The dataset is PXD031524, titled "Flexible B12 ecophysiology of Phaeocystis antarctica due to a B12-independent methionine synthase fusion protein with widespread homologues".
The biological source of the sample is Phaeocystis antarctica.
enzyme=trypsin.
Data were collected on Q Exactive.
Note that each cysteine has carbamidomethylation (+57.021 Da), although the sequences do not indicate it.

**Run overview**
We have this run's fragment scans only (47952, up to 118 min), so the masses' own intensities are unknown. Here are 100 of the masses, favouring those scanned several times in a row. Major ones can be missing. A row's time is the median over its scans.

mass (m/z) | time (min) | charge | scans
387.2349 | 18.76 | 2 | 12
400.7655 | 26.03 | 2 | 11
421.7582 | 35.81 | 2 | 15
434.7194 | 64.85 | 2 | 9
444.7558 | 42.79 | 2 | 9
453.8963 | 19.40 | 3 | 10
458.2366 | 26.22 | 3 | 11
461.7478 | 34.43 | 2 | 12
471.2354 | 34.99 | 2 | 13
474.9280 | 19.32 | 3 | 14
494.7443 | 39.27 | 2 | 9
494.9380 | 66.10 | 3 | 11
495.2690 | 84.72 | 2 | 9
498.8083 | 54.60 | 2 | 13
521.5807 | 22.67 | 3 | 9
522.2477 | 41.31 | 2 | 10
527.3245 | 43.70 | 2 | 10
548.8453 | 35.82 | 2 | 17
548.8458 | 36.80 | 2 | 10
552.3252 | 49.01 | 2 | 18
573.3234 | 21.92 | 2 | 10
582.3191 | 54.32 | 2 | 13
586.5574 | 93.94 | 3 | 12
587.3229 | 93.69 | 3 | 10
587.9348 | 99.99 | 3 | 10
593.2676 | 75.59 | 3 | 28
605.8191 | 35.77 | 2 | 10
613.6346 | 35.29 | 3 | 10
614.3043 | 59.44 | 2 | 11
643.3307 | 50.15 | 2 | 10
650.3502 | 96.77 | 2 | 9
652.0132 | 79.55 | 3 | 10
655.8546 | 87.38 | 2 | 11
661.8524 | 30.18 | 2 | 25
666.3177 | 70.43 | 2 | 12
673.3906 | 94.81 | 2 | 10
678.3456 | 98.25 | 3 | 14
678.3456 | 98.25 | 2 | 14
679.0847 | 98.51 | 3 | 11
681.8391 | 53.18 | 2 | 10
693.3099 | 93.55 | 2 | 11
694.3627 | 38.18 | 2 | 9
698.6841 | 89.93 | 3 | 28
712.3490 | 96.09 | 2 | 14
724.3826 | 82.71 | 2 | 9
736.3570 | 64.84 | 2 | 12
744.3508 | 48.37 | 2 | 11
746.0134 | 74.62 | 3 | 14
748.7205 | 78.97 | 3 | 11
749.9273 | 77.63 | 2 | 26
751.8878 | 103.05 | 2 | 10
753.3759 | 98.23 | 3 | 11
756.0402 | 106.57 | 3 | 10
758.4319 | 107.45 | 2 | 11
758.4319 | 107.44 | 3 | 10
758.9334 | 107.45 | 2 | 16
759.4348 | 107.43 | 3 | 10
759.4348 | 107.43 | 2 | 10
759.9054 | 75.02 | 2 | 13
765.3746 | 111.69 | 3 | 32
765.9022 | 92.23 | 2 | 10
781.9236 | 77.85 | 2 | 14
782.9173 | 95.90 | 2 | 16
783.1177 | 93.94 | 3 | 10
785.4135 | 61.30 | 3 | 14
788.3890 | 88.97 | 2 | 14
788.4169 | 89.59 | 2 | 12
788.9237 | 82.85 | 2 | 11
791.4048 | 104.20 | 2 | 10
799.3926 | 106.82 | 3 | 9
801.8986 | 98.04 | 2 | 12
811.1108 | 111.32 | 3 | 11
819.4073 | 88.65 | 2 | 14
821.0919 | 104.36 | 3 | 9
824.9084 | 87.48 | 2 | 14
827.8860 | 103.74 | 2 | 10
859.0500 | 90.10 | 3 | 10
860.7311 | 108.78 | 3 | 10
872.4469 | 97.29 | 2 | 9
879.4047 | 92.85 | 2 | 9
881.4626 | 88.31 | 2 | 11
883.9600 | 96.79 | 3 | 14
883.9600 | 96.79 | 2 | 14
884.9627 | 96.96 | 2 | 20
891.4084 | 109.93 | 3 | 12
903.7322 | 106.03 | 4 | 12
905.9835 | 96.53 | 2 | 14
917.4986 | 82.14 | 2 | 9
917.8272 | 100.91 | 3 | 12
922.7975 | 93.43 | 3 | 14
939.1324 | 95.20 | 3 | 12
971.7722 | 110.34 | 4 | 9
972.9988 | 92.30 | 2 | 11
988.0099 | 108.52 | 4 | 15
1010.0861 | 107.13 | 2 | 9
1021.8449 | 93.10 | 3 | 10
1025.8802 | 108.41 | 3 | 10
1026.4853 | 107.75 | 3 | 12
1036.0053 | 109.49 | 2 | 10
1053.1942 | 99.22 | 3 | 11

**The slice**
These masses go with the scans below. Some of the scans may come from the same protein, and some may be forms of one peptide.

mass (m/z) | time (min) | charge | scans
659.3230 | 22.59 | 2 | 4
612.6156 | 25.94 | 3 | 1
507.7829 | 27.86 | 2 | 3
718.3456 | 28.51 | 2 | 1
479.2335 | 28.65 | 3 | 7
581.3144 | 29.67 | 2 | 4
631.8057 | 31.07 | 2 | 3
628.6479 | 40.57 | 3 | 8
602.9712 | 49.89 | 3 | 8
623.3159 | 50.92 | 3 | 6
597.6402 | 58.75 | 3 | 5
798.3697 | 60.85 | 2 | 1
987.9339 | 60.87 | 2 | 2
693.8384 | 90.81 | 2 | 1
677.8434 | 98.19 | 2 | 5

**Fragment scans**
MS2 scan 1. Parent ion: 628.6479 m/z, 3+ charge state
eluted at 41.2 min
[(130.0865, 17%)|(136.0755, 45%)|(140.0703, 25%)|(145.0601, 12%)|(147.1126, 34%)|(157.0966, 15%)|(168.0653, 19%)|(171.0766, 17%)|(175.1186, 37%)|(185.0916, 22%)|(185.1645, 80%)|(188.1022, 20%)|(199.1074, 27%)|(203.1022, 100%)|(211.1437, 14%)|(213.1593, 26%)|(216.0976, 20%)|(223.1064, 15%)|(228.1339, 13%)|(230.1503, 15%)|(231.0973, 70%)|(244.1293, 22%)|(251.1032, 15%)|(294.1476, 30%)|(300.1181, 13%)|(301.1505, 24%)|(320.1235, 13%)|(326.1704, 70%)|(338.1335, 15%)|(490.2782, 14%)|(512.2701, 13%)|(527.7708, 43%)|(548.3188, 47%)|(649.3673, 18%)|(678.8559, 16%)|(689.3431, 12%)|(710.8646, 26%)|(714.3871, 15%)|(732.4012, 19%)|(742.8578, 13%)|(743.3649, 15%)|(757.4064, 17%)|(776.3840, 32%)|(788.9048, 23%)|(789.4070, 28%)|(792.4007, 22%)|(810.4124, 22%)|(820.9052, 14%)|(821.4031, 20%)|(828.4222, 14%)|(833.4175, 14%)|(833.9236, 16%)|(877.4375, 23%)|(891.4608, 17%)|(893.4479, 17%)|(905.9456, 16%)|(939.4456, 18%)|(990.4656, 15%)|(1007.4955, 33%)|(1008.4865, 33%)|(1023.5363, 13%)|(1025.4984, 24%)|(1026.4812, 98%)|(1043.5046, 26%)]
Annotated peaks: y1 = 147.11 | y2 = 294.15 | y6 = 732.40 | y8 = 1023.54 | y8²⁺ = 512.27 | y13²⁺ = 742.86 | y14²⁺ = 792.40 | y15²⁺ = 820.91 | b2 = 145.06 | b3 = 244.13 | b4 = 301.15 | y1-NH3 = 130.09 | y2-CH4SO = 230.15 | y6-H2O = 714.39 | y13-CH4SO²⁺ = 710.86 | y15-CH4SO²⁺ = 788.90 | y13²⁺ 13C = 743.36 | y15-CH4SO²⁺ 13C = 789.41 | y15²⁺ 13C = 821.40
Top candidate: SGVGVSSMGVM[+31.9898]KPDLIM[+15.9949]K, long shot or SGVGVSSM[+31.9898]GVMKPDLIM[+15.9949]K, long shot
Positional isomers that this scan does not fully resolve.

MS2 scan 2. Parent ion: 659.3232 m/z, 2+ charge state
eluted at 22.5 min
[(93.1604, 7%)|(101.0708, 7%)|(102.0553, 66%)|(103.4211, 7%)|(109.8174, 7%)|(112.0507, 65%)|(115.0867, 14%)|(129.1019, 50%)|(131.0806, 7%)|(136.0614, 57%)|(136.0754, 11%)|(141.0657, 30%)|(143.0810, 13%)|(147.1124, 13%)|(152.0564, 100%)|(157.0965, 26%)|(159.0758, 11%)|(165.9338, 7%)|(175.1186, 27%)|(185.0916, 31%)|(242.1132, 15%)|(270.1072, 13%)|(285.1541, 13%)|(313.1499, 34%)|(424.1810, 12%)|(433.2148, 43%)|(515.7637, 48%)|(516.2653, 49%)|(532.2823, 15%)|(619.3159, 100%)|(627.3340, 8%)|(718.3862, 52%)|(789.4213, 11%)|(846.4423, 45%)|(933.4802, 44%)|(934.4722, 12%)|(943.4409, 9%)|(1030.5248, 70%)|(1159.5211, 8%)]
Annotated peaks: y1 = 175.12 | y5 = 433.21 | y6 = 532.28 | y7 = 619.32 | y8 = 718.39 | y9 = 789.42 | y10 = 846.44 | y11 = 933.48 | y12 = 1030.52 | y12²⁺ = 515.76 | b2 = 159.08 | b2-H2O = 141.07 | b3-H2O = 270.11 | a2 = 131.08 | int. PS-CO = 157.10 | int. PS = 185.09 | int. PSG = 242.11 | int. PSGA = 313.15 | imm. E = 102.06 | y12²⁺ 13C = 516.27
Top candidate: ASEPSGAVSVSGGGR, near certain

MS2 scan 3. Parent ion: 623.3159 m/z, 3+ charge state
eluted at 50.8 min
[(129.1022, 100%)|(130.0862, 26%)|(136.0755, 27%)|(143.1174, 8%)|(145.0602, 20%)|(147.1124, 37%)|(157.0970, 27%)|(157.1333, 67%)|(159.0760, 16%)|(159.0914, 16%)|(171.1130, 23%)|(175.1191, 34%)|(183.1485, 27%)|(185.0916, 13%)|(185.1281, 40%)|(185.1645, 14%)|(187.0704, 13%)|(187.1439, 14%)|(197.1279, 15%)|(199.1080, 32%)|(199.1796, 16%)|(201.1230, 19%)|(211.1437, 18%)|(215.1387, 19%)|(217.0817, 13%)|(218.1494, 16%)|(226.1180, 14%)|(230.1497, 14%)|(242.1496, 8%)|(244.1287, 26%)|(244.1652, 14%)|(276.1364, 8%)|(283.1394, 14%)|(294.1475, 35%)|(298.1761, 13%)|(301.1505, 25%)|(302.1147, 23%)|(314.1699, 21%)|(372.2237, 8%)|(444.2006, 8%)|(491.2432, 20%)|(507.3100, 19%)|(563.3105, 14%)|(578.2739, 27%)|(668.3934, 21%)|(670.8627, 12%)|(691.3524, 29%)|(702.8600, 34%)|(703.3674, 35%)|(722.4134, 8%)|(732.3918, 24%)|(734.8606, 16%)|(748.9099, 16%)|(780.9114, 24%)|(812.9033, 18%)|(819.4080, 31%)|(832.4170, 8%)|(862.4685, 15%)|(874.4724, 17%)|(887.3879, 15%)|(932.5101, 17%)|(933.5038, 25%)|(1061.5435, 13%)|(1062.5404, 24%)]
Annotated peaks: y1 = 147.11 | y2 = 294.15 | y6 = 732.39 | y12²⁺ = 691.35 | y13²⁺ = 734.86 | y15²⁺ = 812.90 | b2 = 145.06 | b3 = 244.13 | b4 = 301.15 | y1-H2O = 129.10 | y1-NH3 = 130.09 | y2-CH4SO = 230.15 | y2-H2O = 276.14 | y6-CH4SO = 668.39 | y13-CH4SO²⁺ = 702.86 | y15-CH4SO²⁺ = 780.91 | b3-H2O = 226.12 | b4-H2O = 283.14 | y13-CH4SO²⁺ 13C = 703.37
Top candidate: SGVGVSSMGVM[+15.9949]KPDLIM[+15.9949]K, toss-up or SGVGVSSM[+15.9949]GVMKPDLIM[+15.9949]K, toss-up
Positional isomers that this scan does not fully resolve.

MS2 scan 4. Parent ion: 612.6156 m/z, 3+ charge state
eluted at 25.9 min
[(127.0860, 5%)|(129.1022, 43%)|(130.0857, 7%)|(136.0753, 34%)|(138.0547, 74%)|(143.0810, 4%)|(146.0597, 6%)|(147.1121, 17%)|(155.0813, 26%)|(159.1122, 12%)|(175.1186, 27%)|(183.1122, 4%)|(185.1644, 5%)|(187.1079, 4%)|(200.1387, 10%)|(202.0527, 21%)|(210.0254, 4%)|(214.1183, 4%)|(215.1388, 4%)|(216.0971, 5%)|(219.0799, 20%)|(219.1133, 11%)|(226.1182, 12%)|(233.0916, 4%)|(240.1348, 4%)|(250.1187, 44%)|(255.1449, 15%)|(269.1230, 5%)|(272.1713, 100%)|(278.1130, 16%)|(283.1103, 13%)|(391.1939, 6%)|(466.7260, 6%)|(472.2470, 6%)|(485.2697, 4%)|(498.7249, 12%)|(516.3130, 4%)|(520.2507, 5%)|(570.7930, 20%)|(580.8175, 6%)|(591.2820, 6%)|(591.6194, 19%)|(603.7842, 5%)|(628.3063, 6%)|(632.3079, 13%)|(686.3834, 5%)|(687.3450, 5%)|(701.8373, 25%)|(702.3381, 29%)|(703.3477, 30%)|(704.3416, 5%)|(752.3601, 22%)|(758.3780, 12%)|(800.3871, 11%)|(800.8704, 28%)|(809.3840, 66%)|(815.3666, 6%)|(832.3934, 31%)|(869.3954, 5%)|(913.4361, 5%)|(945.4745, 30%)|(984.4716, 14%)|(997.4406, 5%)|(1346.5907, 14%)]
Annotated peaks: y1 = 175.12 | y2 = 272.17 | y4 = 472.25 | y7 = 687.35 | y8 = 758.38 | y10 = 984.47 | y11²⁺ = 570.79 | y12²⁺ = 628.31 | y13²⁺ = 701.84 | y14²⁺ = 752.36 | y15²⁺ = 809.38 | b2 = 219.08 | y2-NH3 = 255.14 | y15-H2O²⁺ = 800.39 | y15-NH3²⁺ = 800.87 | b2-CH4SO = 155.08 | b3-CH4SO = 269.12 | b13-H2O = 1346.59 | precursor-CH4SO³⁺ = 591.28 | int. AGS = 216.10 | int. TFDR = 520.25 | y13²⁺ 13C = 702.34
Top candidate: AM[+15.9949]NTFDRPEAGSAAEPR, near certain

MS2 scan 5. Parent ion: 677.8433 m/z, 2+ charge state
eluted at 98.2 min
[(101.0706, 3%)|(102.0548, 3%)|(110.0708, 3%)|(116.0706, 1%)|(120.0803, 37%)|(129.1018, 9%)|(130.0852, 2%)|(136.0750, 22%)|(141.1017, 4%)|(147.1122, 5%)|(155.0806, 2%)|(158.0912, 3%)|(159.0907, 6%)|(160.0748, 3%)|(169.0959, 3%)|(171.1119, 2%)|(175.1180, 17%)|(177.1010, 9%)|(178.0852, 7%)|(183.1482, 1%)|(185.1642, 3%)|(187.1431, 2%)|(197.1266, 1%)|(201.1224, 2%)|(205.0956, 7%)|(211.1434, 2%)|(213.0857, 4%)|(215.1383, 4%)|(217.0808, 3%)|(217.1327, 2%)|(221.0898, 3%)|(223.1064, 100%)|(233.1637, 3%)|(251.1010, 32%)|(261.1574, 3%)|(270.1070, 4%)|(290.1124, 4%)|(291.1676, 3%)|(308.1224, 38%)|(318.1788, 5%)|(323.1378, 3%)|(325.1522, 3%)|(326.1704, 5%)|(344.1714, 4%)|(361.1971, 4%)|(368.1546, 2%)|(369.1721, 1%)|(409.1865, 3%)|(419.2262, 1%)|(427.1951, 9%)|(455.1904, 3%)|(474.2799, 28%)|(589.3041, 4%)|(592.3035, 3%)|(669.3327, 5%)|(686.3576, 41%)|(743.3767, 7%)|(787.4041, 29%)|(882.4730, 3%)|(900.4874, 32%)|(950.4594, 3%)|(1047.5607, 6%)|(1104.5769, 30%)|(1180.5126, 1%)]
Annotated peaks: y1 = 175.12 | y2 = 361.20 | y3 = 474.28 | y4 = 589.30 | y5 = 686.36 | y6 = 787.40 | y7 = 900.49 | y8 = 1047.56 | y9 = 1104.58 | b2 = 251.10 | b3 = 308.12 | b4 = 455.19 | y1-NH3 = 158.09 | y2-NH3 = 344.17 | y7-H2O = 882.47 | b3-H2O = 290.11 | a2 = 223.11 | a4 = 427.20 | int. GF-CO = 177.10 | int. LT-CO = 187.14 | int. LT-H2O = 197.13 | int. GF = 205.10 | int. PD = 213.09 | int. LT = 215.14 | int. YG = 221.09 | int. FL-CO = 233.16 | int. FL = 261.16 | int. GFL = 318.18 | int. PDL = 326.17 | int. GFLT = 419.23 | imm. F = 120.08 | imm. Y = 136.08 | imm. W = 159.09
Top candidate: SYGFLTPDLWR, near certain

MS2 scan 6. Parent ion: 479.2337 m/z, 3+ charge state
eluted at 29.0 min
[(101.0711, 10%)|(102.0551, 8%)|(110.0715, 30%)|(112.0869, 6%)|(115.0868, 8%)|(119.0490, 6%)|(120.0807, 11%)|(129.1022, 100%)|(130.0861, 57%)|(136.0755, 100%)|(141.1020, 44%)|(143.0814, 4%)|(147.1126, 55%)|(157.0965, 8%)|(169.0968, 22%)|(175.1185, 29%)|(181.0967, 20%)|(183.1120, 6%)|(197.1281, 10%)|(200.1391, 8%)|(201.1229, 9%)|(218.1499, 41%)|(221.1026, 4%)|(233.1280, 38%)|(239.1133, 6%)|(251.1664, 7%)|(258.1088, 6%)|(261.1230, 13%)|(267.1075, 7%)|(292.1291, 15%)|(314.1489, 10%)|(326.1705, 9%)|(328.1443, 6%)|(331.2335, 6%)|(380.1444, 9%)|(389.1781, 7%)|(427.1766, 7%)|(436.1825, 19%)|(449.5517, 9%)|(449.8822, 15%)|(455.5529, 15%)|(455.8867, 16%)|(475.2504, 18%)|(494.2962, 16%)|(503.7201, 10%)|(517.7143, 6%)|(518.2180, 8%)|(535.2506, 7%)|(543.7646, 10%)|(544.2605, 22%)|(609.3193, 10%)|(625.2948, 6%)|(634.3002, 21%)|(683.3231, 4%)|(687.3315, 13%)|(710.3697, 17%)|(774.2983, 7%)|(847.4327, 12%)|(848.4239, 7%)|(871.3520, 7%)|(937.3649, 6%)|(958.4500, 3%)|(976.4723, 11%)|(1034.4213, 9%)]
Annotated peaks: y1 = 147.11 | y2 = 218.15 | y3 = 331.23 | y4 = 494.30 | y5 = 609.32 | y6 = 710.37 | y7 = 847.43 | y8 = 976.47 | y10²⁺ = 634.30 | y11³⁺ = 455.55 | b2 = 169.10 | y1-H2O = 129.10 | y1-NH3 = 130.09 | y2-H2O = 200.14 | y2-NH3 = 201.12 | y9-H2O²⁺ = 543.76 | y9-NH3²⁺ = 544.26 | y10-H2O²⁺ = 625.29 | b3-H2O = 314.15 | a2 = 141.10 | int. HT-H2O = 221.10 | int. PY-CO = 233.13 | int. HT = 239.11 | int. QE = 258.11 | int. PY = 261.12 | int. EH = 267.11 | int. YQ = 292.13 | int. TDY = 380.14 | int. PYQ = 389.18 | imm. Q = 101.07 | imm. E = 102.06 | imm. H = 110.07 | imm. Y = 136.08 | y11³⁺ 13C = 455.89
Top candidate: APYQEHTDYLAK, near certain

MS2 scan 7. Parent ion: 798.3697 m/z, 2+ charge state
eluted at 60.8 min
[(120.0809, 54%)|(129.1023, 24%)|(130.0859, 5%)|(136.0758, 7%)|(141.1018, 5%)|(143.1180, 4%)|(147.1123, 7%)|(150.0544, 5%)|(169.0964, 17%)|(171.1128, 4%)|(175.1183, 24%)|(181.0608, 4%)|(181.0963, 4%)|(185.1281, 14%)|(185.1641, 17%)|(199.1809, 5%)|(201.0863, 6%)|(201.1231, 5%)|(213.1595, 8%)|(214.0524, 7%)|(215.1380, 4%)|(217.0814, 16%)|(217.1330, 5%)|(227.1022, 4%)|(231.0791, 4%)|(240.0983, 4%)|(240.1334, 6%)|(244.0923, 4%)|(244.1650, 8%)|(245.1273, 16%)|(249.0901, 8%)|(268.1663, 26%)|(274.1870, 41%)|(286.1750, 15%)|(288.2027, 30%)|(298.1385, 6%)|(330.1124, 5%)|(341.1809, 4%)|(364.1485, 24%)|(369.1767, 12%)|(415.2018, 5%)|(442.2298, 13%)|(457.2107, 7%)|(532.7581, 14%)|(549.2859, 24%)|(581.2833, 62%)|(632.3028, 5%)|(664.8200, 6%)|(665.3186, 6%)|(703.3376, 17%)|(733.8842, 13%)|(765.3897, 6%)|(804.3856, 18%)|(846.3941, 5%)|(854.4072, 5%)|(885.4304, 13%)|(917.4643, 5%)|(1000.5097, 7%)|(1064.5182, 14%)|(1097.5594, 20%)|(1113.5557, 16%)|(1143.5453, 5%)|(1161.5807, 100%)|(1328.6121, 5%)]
Annotated peaks: y1 = 147.11 | y2 = 244.17 | y10 = 1064.52 | y10²⁺ = 532.76 | y11²⁺ = 581.28 | b2 = 217.08 | b3 = 364.15 | y1-H2O = 129.10 | y1-NH3 = 130.09 | y10-CH4SO = 1000.51 | y11-CH4SO = 1097.56 | y11-H2O = 1143.55 | y11-CH4SO²⁺ = 549.29 | int. PPFD = 457.21 | imm. F = 120.08
Top candidate: TDFAPPFDAATAM[+15.9949]PK, very likely

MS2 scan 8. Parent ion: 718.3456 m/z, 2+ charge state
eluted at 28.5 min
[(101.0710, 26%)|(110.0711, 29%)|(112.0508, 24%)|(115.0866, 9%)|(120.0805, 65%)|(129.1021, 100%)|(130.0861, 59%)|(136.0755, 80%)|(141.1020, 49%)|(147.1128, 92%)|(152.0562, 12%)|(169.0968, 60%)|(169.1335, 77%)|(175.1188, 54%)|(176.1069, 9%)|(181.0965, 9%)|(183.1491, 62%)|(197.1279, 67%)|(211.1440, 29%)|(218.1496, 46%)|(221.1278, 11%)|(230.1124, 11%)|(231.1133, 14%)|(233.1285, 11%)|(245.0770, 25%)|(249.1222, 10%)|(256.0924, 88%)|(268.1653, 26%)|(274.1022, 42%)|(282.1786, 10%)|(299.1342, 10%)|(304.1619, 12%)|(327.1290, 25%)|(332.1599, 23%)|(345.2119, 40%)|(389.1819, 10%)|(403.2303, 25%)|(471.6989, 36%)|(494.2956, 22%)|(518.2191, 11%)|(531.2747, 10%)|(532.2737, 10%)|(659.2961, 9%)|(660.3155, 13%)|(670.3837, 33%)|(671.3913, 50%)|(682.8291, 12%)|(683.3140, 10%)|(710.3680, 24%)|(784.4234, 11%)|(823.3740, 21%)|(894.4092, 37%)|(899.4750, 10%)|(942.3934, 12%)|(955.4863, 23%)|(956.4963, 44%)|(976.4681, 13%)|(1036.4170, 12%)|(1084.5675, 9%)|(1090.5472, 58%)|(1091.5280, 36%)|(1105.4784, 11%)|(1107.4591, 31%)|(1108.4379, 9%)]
Same neutral mass as scan 6, at another charge. The peaks in common include scan 6's b2, y1, y2, y4, y6 and y8.
Annotated peaks: y1 = 147.11 | y2 = 218.15 | y4 = 494.30 | y6 = 710.37 | y8 = 976.47 | y11²⁺ = 682.83 | b2 = 169.10 | b3 = 332.16 | b8 = 942.39 | b8²⁺ = 471.70 | y1-H2O = 129.10 | y1-NH3 = 130.09 | a2 = 141.10 | a3 = 304.16 | int. PYQ = 389.18 | imm. Q = 101.07 | imm. H = 110.07 | imm. Y = 136.08
Top candidate: APYQEHTDYLAK, near certain

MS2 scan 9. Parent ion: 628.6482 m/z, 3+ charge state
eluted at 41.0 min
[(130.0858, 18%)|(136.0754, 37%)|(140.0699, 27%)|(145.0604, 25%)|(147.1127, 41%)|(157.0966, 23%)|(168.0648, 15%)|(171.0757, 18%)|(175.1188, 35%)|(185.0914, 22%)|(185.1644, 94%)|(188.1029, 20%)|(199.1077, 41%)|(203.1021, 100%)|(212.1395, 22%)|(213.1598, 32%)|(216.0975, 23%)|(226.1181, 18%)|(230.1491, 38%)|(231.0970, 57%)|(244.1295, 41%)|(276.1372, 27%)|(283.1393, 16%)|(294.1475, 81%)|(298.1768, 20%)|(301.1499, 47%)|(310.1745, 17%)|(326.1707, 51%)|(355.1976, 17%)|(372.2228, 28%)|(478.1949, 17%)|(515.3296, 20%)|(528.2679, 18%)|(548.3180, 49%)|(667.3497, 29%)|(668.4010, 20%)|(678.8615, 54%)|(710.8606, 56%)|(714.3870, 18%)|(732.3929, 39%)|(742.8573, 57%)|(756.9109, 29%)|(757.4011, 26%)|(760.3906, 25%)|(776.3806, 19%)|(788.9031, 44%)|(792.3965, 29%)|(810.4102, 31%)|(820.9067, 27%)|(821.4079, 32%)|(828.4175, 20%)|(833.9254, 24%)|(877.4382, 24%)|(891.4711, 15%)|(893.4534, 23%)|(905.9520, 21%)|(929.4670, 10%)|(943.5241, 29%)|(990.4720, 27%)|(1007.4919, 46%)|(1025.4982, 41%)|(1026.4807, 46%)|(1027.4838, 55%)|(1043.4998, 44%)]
Annotated peaks: y1 = 147.11 | y2 = 294.15 | y6 = 732.39 | y13²⁺ = 742.86 | y14²⁺ = 792.40 | y15²⁺ = 820.91 | b2 = 145.06 | b3 = 244.13 | b4 = 301.15 | y1-NH3 = 130.09 | y2-CH4SO = 230.15 | y2-H2O = 276.14 | y6-CH4SO = 668.40 | y6-H2O = 714.39 | y13-CH4SO²⁺ = 710.86 | y14-CH4SO²⁺ = 760.39 | y15-CH4SO²⁺ = 788.90 | b3-H2O = 226.12 | b4-H2O = 283.14 | int. PDL = 326.17 | y15²⁺ 13C = 821.41
Top candidate: SGVGVSSM[+31.9898]GVMKPDLIM[+15.9949]K, long shot or SGVGVSSMGVM[+31.9898]KPDLIM[+15.9949]K, long shot
Positional isomers that this scan does not fully resolve.

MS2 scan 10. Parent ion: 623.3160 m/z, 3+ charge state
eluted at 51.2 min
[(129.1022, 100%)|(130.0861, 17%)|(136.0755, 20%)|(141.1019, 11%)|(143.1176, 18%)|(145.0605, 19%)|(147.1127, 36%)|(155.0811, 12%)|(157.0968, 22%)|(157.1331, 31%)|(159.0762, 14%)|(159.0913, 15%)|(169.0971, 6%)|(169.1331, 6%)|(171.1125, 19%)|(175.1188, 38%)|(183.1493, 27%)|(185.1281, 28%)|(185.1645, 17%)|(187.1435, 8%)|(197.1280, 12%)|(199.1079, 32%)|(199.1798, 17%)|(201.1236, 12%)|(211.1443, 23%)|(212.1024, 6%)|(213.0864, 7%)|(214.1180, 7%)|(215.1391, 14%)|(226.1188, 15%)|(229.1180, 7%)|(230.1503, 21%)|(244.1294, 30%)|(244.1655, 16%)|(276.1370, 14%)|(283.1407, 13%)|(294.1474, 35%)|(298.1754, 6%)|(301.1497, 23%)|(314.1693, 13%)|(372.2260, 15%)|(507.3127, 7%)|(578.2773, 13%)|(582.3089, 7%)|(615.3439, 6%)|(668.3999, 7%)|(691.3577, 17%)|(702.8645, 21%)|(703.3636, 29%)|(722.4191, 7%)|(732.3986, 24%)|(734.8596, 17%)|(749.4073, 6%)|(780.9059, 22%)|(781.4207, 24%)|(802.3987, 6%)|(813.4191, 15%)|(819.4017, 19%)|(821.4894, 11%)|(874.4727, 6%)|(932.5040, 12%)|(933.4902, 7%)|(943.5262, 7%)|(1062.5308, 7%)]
Annotated peaks: y1 = 147.11 | y2 = 294.15 | y6 = 732.40 | y10²⁺ = 582.31 | y12²⁺ = 691.36 | y13²⁺ = 734.86 | b2 = 145.06 | b3 = 244.13 | b4 = 301.15 | y1-H2O = 129.10 | y1-NH3 = 130.09 | y2-CH4SO = 230.15 | y2-H2O = 276.14 | y6-CH4SO = 668.40 | y8-CH4SO = 943.53 | y13-CH4SO²⁺ = 702.86 | b3-H2O = 226.12 | b4-H2O = 283.14 | int. GVG = 214.12 | y13-CH4SO²⁺ 13C = 703.36
Top candidate: SGVGVSSMGVM[+15.9949]KPDLIM[+15.9949]K, very likely or SGVGVSSM[+15.9949]GVMKPDLIM[+15.9949]K, long shot
Positional isomers that this scan does not fully resolve.

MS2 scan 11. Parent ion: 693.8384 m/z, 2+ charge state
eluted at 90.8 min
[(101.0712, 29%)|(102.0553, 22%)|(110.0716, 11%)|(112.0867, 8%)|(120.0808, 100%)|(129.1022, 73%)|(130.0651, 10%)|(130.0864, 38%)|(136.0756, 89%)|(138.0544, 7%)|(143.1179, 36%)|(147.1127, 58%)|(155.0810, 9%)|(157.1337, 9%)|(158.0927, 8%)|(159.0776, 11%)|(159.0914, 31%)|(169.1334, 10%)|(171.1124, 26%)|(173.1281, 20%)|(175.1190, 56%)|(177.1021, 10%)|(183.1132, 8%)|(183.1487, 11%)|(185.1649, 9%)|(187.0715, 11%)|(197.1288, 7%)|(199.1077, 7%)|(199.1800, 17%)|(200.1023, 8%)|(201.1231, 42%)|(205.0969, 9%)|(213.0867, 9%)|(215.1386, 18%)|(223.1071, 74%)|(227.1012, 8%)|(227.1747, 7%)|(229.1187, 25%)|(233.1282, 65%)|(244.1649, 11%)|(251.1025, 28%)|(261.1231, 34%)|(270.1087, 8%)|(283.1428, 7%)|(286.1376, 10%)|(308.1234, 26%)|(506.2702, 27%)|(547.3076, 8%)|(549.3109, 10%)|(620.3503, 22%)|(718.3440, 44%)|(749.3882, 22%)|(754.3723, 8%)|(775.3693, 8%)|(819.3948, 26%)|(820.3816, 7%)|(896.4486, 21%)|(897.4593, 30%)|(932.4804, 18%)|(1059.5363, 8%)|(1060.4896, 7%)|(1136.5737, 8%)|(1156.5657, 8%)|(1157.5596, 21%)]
Against scan 5, this peptide measures about 31.99 Da heavier. Shared peaks include that scan's b2, b3 and y1. Shifted by that mass: that scan's y3 to 506.27, y5 to 718.34, y6 to 819.39, y7 to 932.48, y9 to 1136.57.
Annotated peaks: y1 = 175.12 | y3 = 506.27 | y5 = 718.34 | y6 = 819.39 | y7 = 932.48 | y9 = 1136.57 | b2 = 251.10 | b3 = 308.12 | y1-NH3 = 158.09 | a2 = 223.11 | imm. R-NH3 = 112.09 | imm. F = 120.08 | imm. Y = 136.08 | imm. W = 159.09
Top candidate: SYGFLTPDLW[+31.9898]R, very likely

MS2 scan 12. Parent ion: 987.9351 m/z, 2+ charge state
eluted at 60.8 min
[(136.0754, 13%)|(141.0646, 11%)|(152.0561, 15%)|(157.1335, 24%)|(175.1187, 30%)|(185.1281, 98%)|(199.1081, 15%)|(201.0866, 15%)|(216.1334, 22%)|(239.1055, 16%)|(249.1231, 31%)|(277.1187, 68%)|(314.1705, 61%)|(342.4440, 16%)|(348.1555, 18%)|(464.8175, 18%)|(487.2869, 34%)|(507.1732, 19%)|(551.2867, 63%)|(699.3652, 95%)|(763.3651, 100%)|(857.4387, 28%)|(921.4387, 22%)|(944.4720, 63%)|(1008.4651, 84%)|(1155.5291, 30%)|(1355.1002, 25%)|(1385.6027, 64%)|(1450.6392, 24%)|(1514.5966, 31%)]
Annotated peaks: y5 = 551.29 | y7 = 763.37 | y9 = 921.44 | y10 = 1008.47 | y11 = 1155.53 | y13 = 1385.60 | b2 = 185.13 | b3 = 314.17 | y5-CH4SO = 487.29 | y7-CH4SO = 699.37 | y9-CH4SO = 857.44 | y10-CH4SO = 944.47 | y14-CH4SO = 1450.64 | a2 = 157.13 | int. TP = 199.11 | int. AE = 201.09 | int. EF-CO = 249.12 | int. EF = 277.12 | int. AEF = 348.16 | int. FEDD = 507.17
Top candidate: LAEFEDDFSGTPDGM[+15.9949]TVK, very likely

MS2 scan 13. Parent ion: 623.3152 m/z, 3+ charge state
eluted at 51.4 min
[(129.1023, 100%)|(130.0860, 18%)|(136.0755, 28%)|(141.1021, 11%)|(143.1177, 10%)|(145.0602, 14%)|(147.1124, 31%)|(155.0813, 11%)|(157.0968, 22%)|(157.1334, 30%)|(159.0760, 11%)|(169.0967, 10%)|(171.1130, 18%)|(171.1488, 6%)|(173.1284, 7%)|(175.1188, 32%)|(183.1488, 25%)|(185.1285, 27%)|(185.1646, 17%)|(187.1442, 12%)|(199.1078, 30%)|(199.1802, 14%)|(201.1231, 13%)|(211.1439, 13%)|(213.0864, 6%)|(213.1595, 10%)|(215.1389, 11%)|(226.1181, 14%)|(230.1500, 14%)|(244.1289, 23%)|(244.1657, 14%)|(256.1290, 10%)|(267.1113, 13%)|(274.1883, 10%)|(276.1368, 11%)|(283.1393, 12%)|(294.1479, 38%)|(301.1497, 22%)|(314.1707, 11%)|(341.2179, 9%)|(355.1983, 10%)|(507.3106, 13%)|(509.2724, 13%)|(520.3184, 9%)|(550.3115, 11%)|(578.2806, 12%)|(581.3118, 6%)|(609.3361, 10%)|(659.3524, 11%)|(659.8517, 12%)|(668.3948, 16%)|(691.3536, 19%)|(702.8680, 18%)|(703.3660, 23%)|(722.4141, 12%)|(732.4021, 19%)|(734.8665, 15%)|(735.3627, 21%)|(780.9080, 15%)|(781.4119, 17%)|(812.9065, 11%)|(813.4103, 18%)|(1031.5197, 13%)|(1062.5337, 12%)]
Same precursor as scan 10 and at about the same time. Shared peaks include scan 10's b2, b3, b4, y1, y2, y6, y12²⁺ and y13²⁺.
Annotated peaks: y1 = 147.11 | y2 = 294.15 | y4 = 520.32 | y6 = 732.40 | y12²⁺ = 691.35 | y13²⁺ = 734.87 | y15²⁺ = 812.91 | b2 = 145.06 | b3 = 244.13 | b4 = 301.15 | y1-H2O = 129.10 | y1-NH3 = 130.09 | y2-CH4SO = 230.15 | y2-H2O = 276.14 | y6-CH4SO = 668.39 | y12-CH4SO²⁺ = 659.35 | y13-CH4SO²⁺ = 702.87 | y15-CH4SO²⁺ = 780.91 | b3-H2O = 226.12 | b4-H2O = 283.14 | y12-CH4SO²⁺ 13C = 659.85 | y13-CH4SO²⁺ 13C = 703.37 | y13²⁺ 13C = 735.36 | y15-CH4SO²⁺ 13C = 781.41 | y15²⁺ 13C = 813.41
Top candidate: SGVGVSSMGVM[+15.9949]KPDLIM[+15.9949]K, toss-up or SGVGVSSM[+15.9949]GVMKPDLIM[+15.9949]K, toss-up
Positional isomers that this scan does not fully resolve.

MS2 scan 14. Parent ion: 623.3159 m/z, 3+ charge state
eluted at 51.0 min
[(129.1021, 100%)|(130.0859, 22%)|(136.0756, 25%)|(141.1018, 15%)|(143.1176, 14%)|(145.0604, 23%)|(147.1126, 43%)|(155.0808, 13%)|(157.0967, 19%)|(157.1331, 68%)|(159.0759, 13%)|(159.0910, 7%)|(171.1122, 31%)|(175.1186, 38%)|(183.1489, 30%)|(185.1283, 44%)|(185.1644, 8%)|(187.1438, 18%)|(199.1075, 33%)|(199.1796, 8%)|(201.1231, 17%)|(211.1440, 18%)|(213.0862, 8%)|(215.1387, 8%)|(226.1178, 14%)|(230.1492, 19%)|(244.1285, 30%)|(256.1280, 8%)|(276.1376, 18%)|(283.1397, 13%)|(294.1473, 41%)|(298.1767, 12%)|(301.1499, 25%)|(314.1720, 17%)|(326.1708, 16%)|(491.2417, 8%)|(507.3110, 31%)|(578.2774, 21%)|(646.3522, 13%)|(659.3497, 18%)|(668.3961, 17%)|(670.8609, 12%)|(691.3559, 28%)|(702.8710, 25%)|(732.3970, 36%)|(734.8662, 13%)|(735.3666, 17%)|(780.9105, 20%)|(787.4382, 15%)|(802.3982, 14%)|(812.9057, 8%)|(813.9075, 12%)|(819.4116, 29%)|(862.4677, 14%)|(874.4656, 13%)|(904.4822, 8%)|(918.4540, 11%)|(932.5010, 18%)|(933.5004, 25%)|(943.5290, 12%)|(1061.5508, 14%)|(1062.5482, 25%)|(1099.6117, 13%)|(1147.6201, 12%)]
Same precursor as scan 10 and at about the same time. A modification may sit on another residue here, which would move the fragments between the two sites. Recurring here: that scan's b2, b3, b4, y1, y2, y6 and y13²⁺.
Annotated peaks: y1 = 147.11 | y2 = 294.15 | y6 = 732.40 | y10 = 1147.62 | y13²⁺ = 734.87 | y15²⁺ = 812.91 | b2 = 145.06 | b3 = 244.13 | b4 = 301.15 | y1-H2O = 129.10 | y1-NH3 = 130.09 | y2-CH4SO = 230.15 | y2-H2O = 276.14 | y6-CH4SO = 668.40 | y15-CH4SO²⁺ = 780.91 | b3-H2O = 226.12 | b4-H2O = 283.14 | int. PDL = 326.17 | y13²⁺ 13C = 735.37
Top candidate: SGVGVSSM[+15.9949]GVMKPDLIM[+15.9949]K, very likely

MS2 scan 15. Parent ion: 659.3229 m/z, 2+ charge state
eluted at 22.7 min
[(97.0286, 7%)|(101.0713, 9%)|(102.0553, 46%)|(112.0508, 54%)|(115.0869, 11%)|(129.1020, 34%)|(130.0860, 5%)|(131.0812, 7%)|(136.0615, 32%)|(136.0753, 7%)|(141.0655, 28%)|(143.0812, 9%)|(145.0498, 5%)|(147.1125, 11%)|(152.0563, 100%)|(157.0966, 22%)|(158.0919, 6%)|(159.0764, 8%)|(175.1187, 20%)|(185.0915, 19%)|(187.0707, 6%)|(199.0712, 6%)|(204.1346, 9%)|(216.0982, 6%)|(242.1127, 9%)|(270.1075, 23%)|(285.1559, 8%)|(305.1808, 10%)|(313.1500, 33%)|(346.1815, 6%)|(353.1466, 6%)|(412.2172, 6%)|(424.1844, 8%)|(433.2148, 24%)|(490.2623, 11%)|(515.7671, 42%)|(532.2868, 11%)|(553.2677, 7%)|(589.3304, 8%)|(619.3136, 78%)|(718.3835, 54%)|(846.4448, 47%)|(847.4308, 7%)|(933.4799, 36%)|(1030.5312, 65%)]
The same precursor as scan 2 and at about the same time. Recurring here: scan 2's y5, y6, y7, y8, y10, y11, y12 and y12²⁺.
Annotated peaks: y1 = 175.12 | y4 = 346.18 | y5 = 433.21 | y6 = 532.29 | y7 = 619.31 | y8 = 718.38 | y10 = 846.44 | y11 = 933.48 | y12 = 1030.53 | y12²⁺ = 515.77 | b2 = 159.08 | y1-NH3 = 158.09 | b2-H2O = 141.07 | b3-H2O = 270.11 | a2 = 131.08 | int. PS-CO = 157.10 | int. PS = 185.09 | int. SGA = 216.10 | int. PSG = 242.11 | int. PSGA = 313.15 | int. PSGAV = 412.22 | imm. E = 102.06
Top candidate: ASEPSGAVSVSGGGR, near certain

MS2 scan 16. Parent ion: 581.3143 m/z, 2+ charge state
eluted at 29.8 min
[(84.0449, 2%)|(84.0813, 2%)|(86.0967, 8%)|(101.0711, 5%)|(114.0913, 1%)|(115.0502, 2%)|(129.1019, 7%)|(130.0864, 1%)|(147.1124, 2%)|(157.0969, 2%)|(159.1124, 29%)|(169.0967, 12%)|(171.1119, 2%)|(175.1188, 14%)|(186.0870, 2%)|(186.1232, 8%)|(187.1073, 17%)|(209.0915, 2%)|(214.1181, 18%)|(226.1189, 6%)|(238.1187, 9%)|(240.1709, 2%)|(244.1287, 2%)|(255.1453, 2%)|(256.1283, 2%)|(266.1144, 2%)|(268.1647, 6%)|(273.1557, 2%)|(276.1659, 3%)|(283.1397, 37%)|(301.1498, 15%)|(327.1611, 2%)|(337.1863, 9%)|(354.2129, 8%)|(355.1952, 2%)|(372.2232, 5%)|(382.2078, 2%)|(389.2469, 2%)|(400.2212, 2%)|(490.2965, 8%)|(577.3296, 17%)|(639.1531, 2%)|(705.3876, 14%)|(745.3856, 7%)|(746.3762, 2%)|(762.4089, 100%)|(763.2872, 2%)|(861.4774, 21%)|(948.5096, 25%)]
Annotated peaks: y1 = 175.12 | y2 = 276.17 | y3 = 389.25 | y4 = 490.30 | y5 = 577.33 | y6 = 705.39 | y7 = 762.41 | y8 = 861.48 | y9 = 948.51 | b2 = 115.05 | b3 = 214.12 | b4 = 301.15 | b5 = 400.22 | y3-NH3 = 372.22 | y7-NH3 = 745.39 | b4-H2O = 283.14 | b5-H2O = 382.21 | a3 = 186.12 | a4 = 273.16 | int. GV-CO = 129.10 | int. GV = 157.10 | int. VS-CO = 159.11 | int. VS-H2O = 169.10 | int. GQ = 186.09 | int. VS = 187.11 | int. GVS-H2O = 226.12 | int. GVS = 244.13 | imm. Q-NH3 = 84.04 | imm. L/I = 86.10 | imm. Q = 101.07
Top candidate: GGVSVGQSTLTR, near certain

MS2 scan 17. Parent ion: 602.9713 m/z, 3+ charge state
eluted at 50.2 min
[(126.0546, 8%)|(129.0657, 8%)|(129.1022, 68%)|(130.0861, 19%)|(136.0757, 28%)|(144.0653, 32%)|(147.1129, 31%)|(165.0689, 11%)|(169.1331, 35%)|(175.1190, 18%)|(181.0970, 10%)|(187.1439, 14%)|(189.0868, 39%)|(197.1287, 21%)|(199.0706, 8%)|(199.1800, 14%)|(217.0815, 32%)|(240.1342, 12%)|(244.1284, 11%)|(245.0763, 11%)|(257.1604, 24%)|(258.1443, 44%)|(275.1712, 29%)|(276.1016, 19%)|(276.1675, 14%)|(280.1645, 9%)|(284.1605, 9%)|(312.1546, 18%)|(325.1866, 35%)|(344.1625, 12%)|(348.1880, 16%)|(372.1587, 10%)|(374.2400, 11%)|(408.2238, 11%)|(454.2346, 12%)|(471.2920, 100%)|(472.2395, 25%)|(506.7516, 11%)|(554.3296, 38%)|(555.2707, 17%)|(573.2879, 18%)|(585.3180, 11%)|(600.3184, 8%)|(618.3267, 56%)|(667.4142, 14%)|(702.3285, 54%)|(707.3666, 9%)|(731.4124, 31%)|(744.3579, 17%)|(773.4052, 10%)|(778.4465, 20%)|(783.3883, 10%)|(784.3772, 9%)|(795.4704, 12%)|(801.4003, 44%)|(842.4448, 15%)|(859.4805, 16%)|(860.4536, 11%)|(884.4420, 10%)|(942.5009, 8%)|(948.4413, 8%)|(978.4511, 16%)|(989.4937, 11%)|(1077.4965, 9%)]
Annotated peaks: y1 = 147.11 | y2 = 275.17 | y3 = 374.24 | y4 = 471.29 | y5 = 618.33 | y6 = 731.41 | b2 = 217.08 | b5 = 573.29 | b6 = 702.33 | b7 = 801.40 | b8 = 948.44 | y1-H2O = 129.10 | y1-NH3 = 130.09 | y2-H2O = 257.16 | y2-NH3 = 258.14 | y5-CH4SO = 554.33 | y6-CH4SO = 667.41 | y7-CH4SO = 795.47 | y7-NH3 = 842.44 | b2-H2O = 199.07 | b3-H2O = 312.15 | b7-H2O = 783.39 | b7-NH3 = 784.38 | b8-CH4SO = 884.44 | a2 = 189.09 | a7 = 773.41 | int. PV-CO = 169.13 | int. PV = 197.13 | int. KD = 244.13 | int. DE = 245.08 | int. M[+15.9949]Q = 276.10 | int. PVQ = 325.19 | int. M[+15.9949]PV = 344.16 | int. KDEV = 472.24
Top candidate: DTIKDEVM[+15.9949]QIM[+15.9949]PVQK, near certain

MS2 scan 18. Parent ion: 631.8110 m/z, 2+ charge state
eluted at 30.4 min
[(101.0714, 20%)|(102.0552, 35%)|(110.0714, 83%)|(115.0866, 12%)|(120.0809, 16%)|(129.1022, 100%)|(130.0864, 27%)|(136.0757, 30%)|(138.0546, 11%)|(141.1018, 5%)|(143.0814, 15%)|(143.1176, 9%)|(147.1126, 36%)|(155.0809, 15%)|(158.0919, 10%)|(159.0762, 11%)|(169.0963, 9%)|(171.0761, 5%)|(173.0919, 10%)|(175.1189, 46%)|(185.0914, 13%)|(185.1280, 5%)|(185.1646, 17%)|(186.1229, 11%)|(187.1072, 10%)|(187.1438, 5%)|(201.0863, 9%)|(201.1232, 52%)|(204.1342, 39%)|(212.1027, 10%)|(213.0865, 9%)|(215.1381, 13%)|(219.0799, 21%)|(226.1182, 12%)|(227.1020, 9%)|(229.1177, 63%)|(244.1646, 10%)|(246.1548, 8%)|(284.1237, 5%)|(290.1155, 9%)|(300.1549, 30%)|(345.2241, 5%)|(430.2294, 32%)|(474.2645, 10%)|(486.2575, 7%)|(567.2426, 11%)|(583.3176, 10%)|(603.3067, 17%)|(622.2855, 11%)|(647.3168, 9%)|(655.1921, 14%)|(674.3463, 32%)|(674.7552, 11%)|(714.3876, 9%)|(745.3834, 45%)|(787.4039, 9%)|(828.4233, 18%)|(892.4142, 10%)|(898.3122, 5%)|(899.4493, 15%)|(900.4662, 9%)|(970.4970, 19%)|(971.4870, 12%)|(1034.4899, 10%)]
Annotated peaks: y1 = 175.12 | y2 = 246.15 | y3 = 345.22 | y4 = 474.26 | y5 = 603.31 | y6 = 674.35 | y7 = 745.38 | y8 = 892.41 | y10 = 1034.49 | b2 = 229.12 | b3 = 300.15 | y1-NH3 = 158.09 | y8-CH4SO = 828.42 | y9-CH4SO = 899.45 | y10-CH4SO = 970.50 | a2 = 201.12 | int. AAM[+15.9949] = 290.12 | imm. E = 102.06
Top candidate: VEAAM[+15.9949]AAEEVAR, very likely

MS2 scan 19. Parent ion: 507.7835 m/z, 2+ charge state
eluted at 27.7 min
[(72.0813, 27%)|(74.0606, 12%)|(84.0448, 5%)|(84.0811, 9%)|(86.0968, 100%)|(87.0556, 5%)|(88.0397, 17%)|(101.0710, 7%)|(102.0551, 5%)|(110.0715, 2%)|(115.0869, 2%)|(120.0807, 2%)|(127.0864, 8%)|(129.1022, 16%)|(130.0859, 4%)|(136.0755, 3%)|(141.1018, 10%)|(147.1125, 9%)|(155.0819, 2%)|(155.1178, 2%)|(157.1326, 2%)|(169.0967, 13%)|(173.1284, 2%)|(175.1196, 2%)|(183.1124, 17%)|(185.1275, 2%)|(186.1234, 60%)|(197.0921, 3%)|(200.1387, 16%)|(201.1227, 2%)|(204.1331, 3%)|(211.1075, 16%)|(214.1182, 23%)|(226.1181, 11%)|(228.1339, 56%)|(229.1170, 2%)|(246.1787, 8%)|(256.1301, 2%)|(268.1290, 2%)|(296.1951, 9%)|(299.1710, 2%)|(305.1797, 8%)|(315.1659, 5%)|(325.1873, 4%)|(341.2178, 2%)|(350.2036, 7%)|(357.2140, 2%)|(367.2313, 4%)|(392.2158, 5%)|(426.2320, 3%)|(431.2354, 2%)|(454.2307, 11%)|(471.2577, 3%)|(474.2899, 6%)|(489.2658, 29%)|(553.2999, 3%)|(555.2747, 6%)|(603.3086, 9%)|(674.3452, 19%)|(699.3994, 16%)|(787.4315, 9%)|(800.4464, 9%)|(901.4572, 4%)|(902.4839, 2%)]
Annotated peaks: y1 = 175.12 | y5 = 603.31 | y6 = 674.35 | y7 = 787.43 | b2 = 228.13 | b3 = 341.22 | b2-NH3 = 211.11 | a2 = 200.14 | imm. V = 72.08 | imm. E-H2O = 84.04 | imm. L/I = 86.10 | imm. D = 88.04 | imm. Q = 101.07 | imm. E = 102.06
Top candidate: VQLALDEAR, toss-up or NVTPQVEVK at M+1, long shot
The evidence is split between these peptides.

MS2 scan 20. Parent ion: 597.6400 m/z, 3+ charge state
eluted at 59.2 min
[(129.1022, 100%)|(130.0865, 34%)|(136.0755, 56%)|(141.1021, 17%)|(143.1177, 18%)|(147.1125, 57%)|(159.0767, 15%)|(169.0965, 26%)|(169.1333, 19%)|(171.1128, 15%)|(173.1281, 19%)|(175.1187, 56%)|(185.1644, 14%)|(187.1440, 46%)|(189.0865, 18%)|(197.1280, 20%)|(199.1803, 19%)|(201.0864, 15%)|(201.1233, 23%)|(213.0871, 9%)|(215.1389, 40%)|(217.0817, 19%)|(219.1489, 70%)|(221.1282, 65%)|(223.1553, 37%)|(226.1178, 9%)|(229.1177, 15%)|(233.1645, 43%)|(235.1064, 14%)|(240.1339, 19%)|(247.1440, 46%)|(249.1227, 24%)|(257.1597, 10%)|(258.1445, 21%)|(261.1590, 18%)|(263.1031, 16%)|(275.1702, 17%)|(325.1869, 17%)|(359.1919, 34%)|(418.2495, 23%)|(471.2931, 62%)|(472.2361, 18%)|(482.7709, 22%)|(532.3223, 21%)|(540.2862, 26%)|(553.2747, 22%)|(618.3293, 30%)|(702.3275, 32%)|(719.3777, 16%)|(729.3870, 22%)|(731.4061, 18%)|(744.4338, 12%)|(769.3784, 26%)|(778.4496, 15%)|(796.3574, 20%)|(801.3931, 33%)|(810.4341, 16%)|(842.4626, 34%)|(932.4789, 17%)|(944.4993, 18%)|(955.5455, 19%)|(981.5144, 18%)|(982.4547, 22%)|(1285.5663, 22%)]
Against scan 17, this peptide measures about 15.99 Da lighter. Shared peaks include scan 17's b2, b6, b7, y1, y2, y4, y5 and y6.
Annotated peaks: y1 = 147.11 | y2 = 275.17 | y4 = 471.29 | y5 = 618.33 | y6 = 731.41 | b2 = 217.08 | b6 = 702.33 | b7 = 801.39 | y1-H2O = 129.10 | y1-NH3 = 130.09 | y2-H2O = 257.16 | y2-NH3 = 258.14 | a2 = 189.09
Top candidate: DTIKDEVMQIM[+15.9949]PVQK, near certain

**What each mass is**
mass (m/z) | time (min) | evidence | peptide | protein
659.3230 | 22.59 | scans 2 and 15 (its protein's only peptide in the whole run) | ASEPSGAVSVSGGGR | Uncharacterized protein (A0A7S0HYW7) (rests on one peptide)
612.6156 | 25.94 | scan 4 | AM[+15.9949]NTFDRPEAGSAAEPR | NADH:quinone oxidoreductase/Mrp antiporter transmembrane domain-containing protein (A0A7S0HC62)
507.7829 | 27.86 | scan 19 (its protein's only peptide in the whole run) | VQLALDEAR (only a guess) | Uncharacterized protein (A0A7S0EZK8), if the peptide is right (rests on one peptide)
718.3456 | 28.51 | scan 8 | APYQEHTDYLAK | Small ribosomal subunit protein uS5 (A0A7S0F1S5)
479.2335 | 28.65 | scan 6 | APYQEHTDYLAK | Small ribosomal subunit protein uS5 (A0A7S0F1S5)
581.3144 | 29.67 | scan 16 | GGVSVGQSTLTR | petB
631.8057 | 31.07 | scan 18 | VEAAM[+15.9949]AAEEVAR | Plastid lipid-associated protein/fibrillin conserved domain-containing protein (A0A7S0NGC6)
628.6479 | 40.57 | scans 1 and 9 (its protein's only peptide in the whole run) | SGVGVSSMGVM[+31.9898]KPDLIM[+15.9949]K (only a guess) | V-type proton ATPase proteolipid subunit (A0A7S0EZ97), if the peptide is right (rests on one peptide)
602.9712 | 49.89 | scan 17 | DTIKDEVM[+15.9949]QIM[+15.9949]PVQK | Small ribosomal subunit protein uS5 (A0A7S0F1S5)
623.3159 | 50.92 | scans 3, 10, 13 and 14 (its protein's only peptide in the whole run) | SGVGVSSM[+15.9949]GVMKPDLIM[+15.9949]K | V-type proton ATPase proteolipid subunit (A0A7S0EZ97) (rests on one peptide)
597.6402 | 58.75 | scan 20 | DTIKDEVMQIM[+15.9949]PVQK | Small ribosomal subunit protein uS5 (A0A7S0F1S5)
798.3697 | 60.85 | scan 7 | TDFAPPFDAATAM[+15.9949]PK | NADH:quinone oxidoreductase/Mrp antiporter transmembrane domain-containing protein (A0A7S0HC62)
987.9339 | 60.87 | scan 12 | LAEFEDDFSGTPDGM[+15.9949]TVK | Plastid lipid-associated protein/fibrillin conserved domain-containing protein (A0A7S0NGC6)
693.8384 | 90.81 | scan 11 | SYGFLTPDLW[+31.9898]R | Small ribosomal subunit protein uS5 (A0A7S0F1S5)
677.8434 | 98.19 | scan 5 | SYGFLTPDLWR | Small ribosomal subunit protein uS5 (A0A7S0F1S5)

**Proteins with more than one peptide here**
- Scans 4 and 7: 2 peptides of NADH:quinone oxidoreductase/Mrp antiporter transmembrane domain-containing protein (PANT1444_LOCUS1228, A0A7S0HC62). These scans cover residues 380-396 and 542-556 of its 1337 residues.
- Scans 5, 6, 8, 11, 17 and 20: 3 peptides of Small ribosomal subunit protein uS5 (PANT1444_LOCUS16169, A0A7S0F1S5). These scans cover residues 78-92, 225-235 and 242-253 of its 269 residues.
- Scans 12 and 18: 2 peptides of Plastid lipid-associated protein/fibrillin conserved domain-containing protein (PANT1444_LOCUS21760, A0A7S0NGC6). These scans cover residues 193-210 and 358-369 of its 451 residues.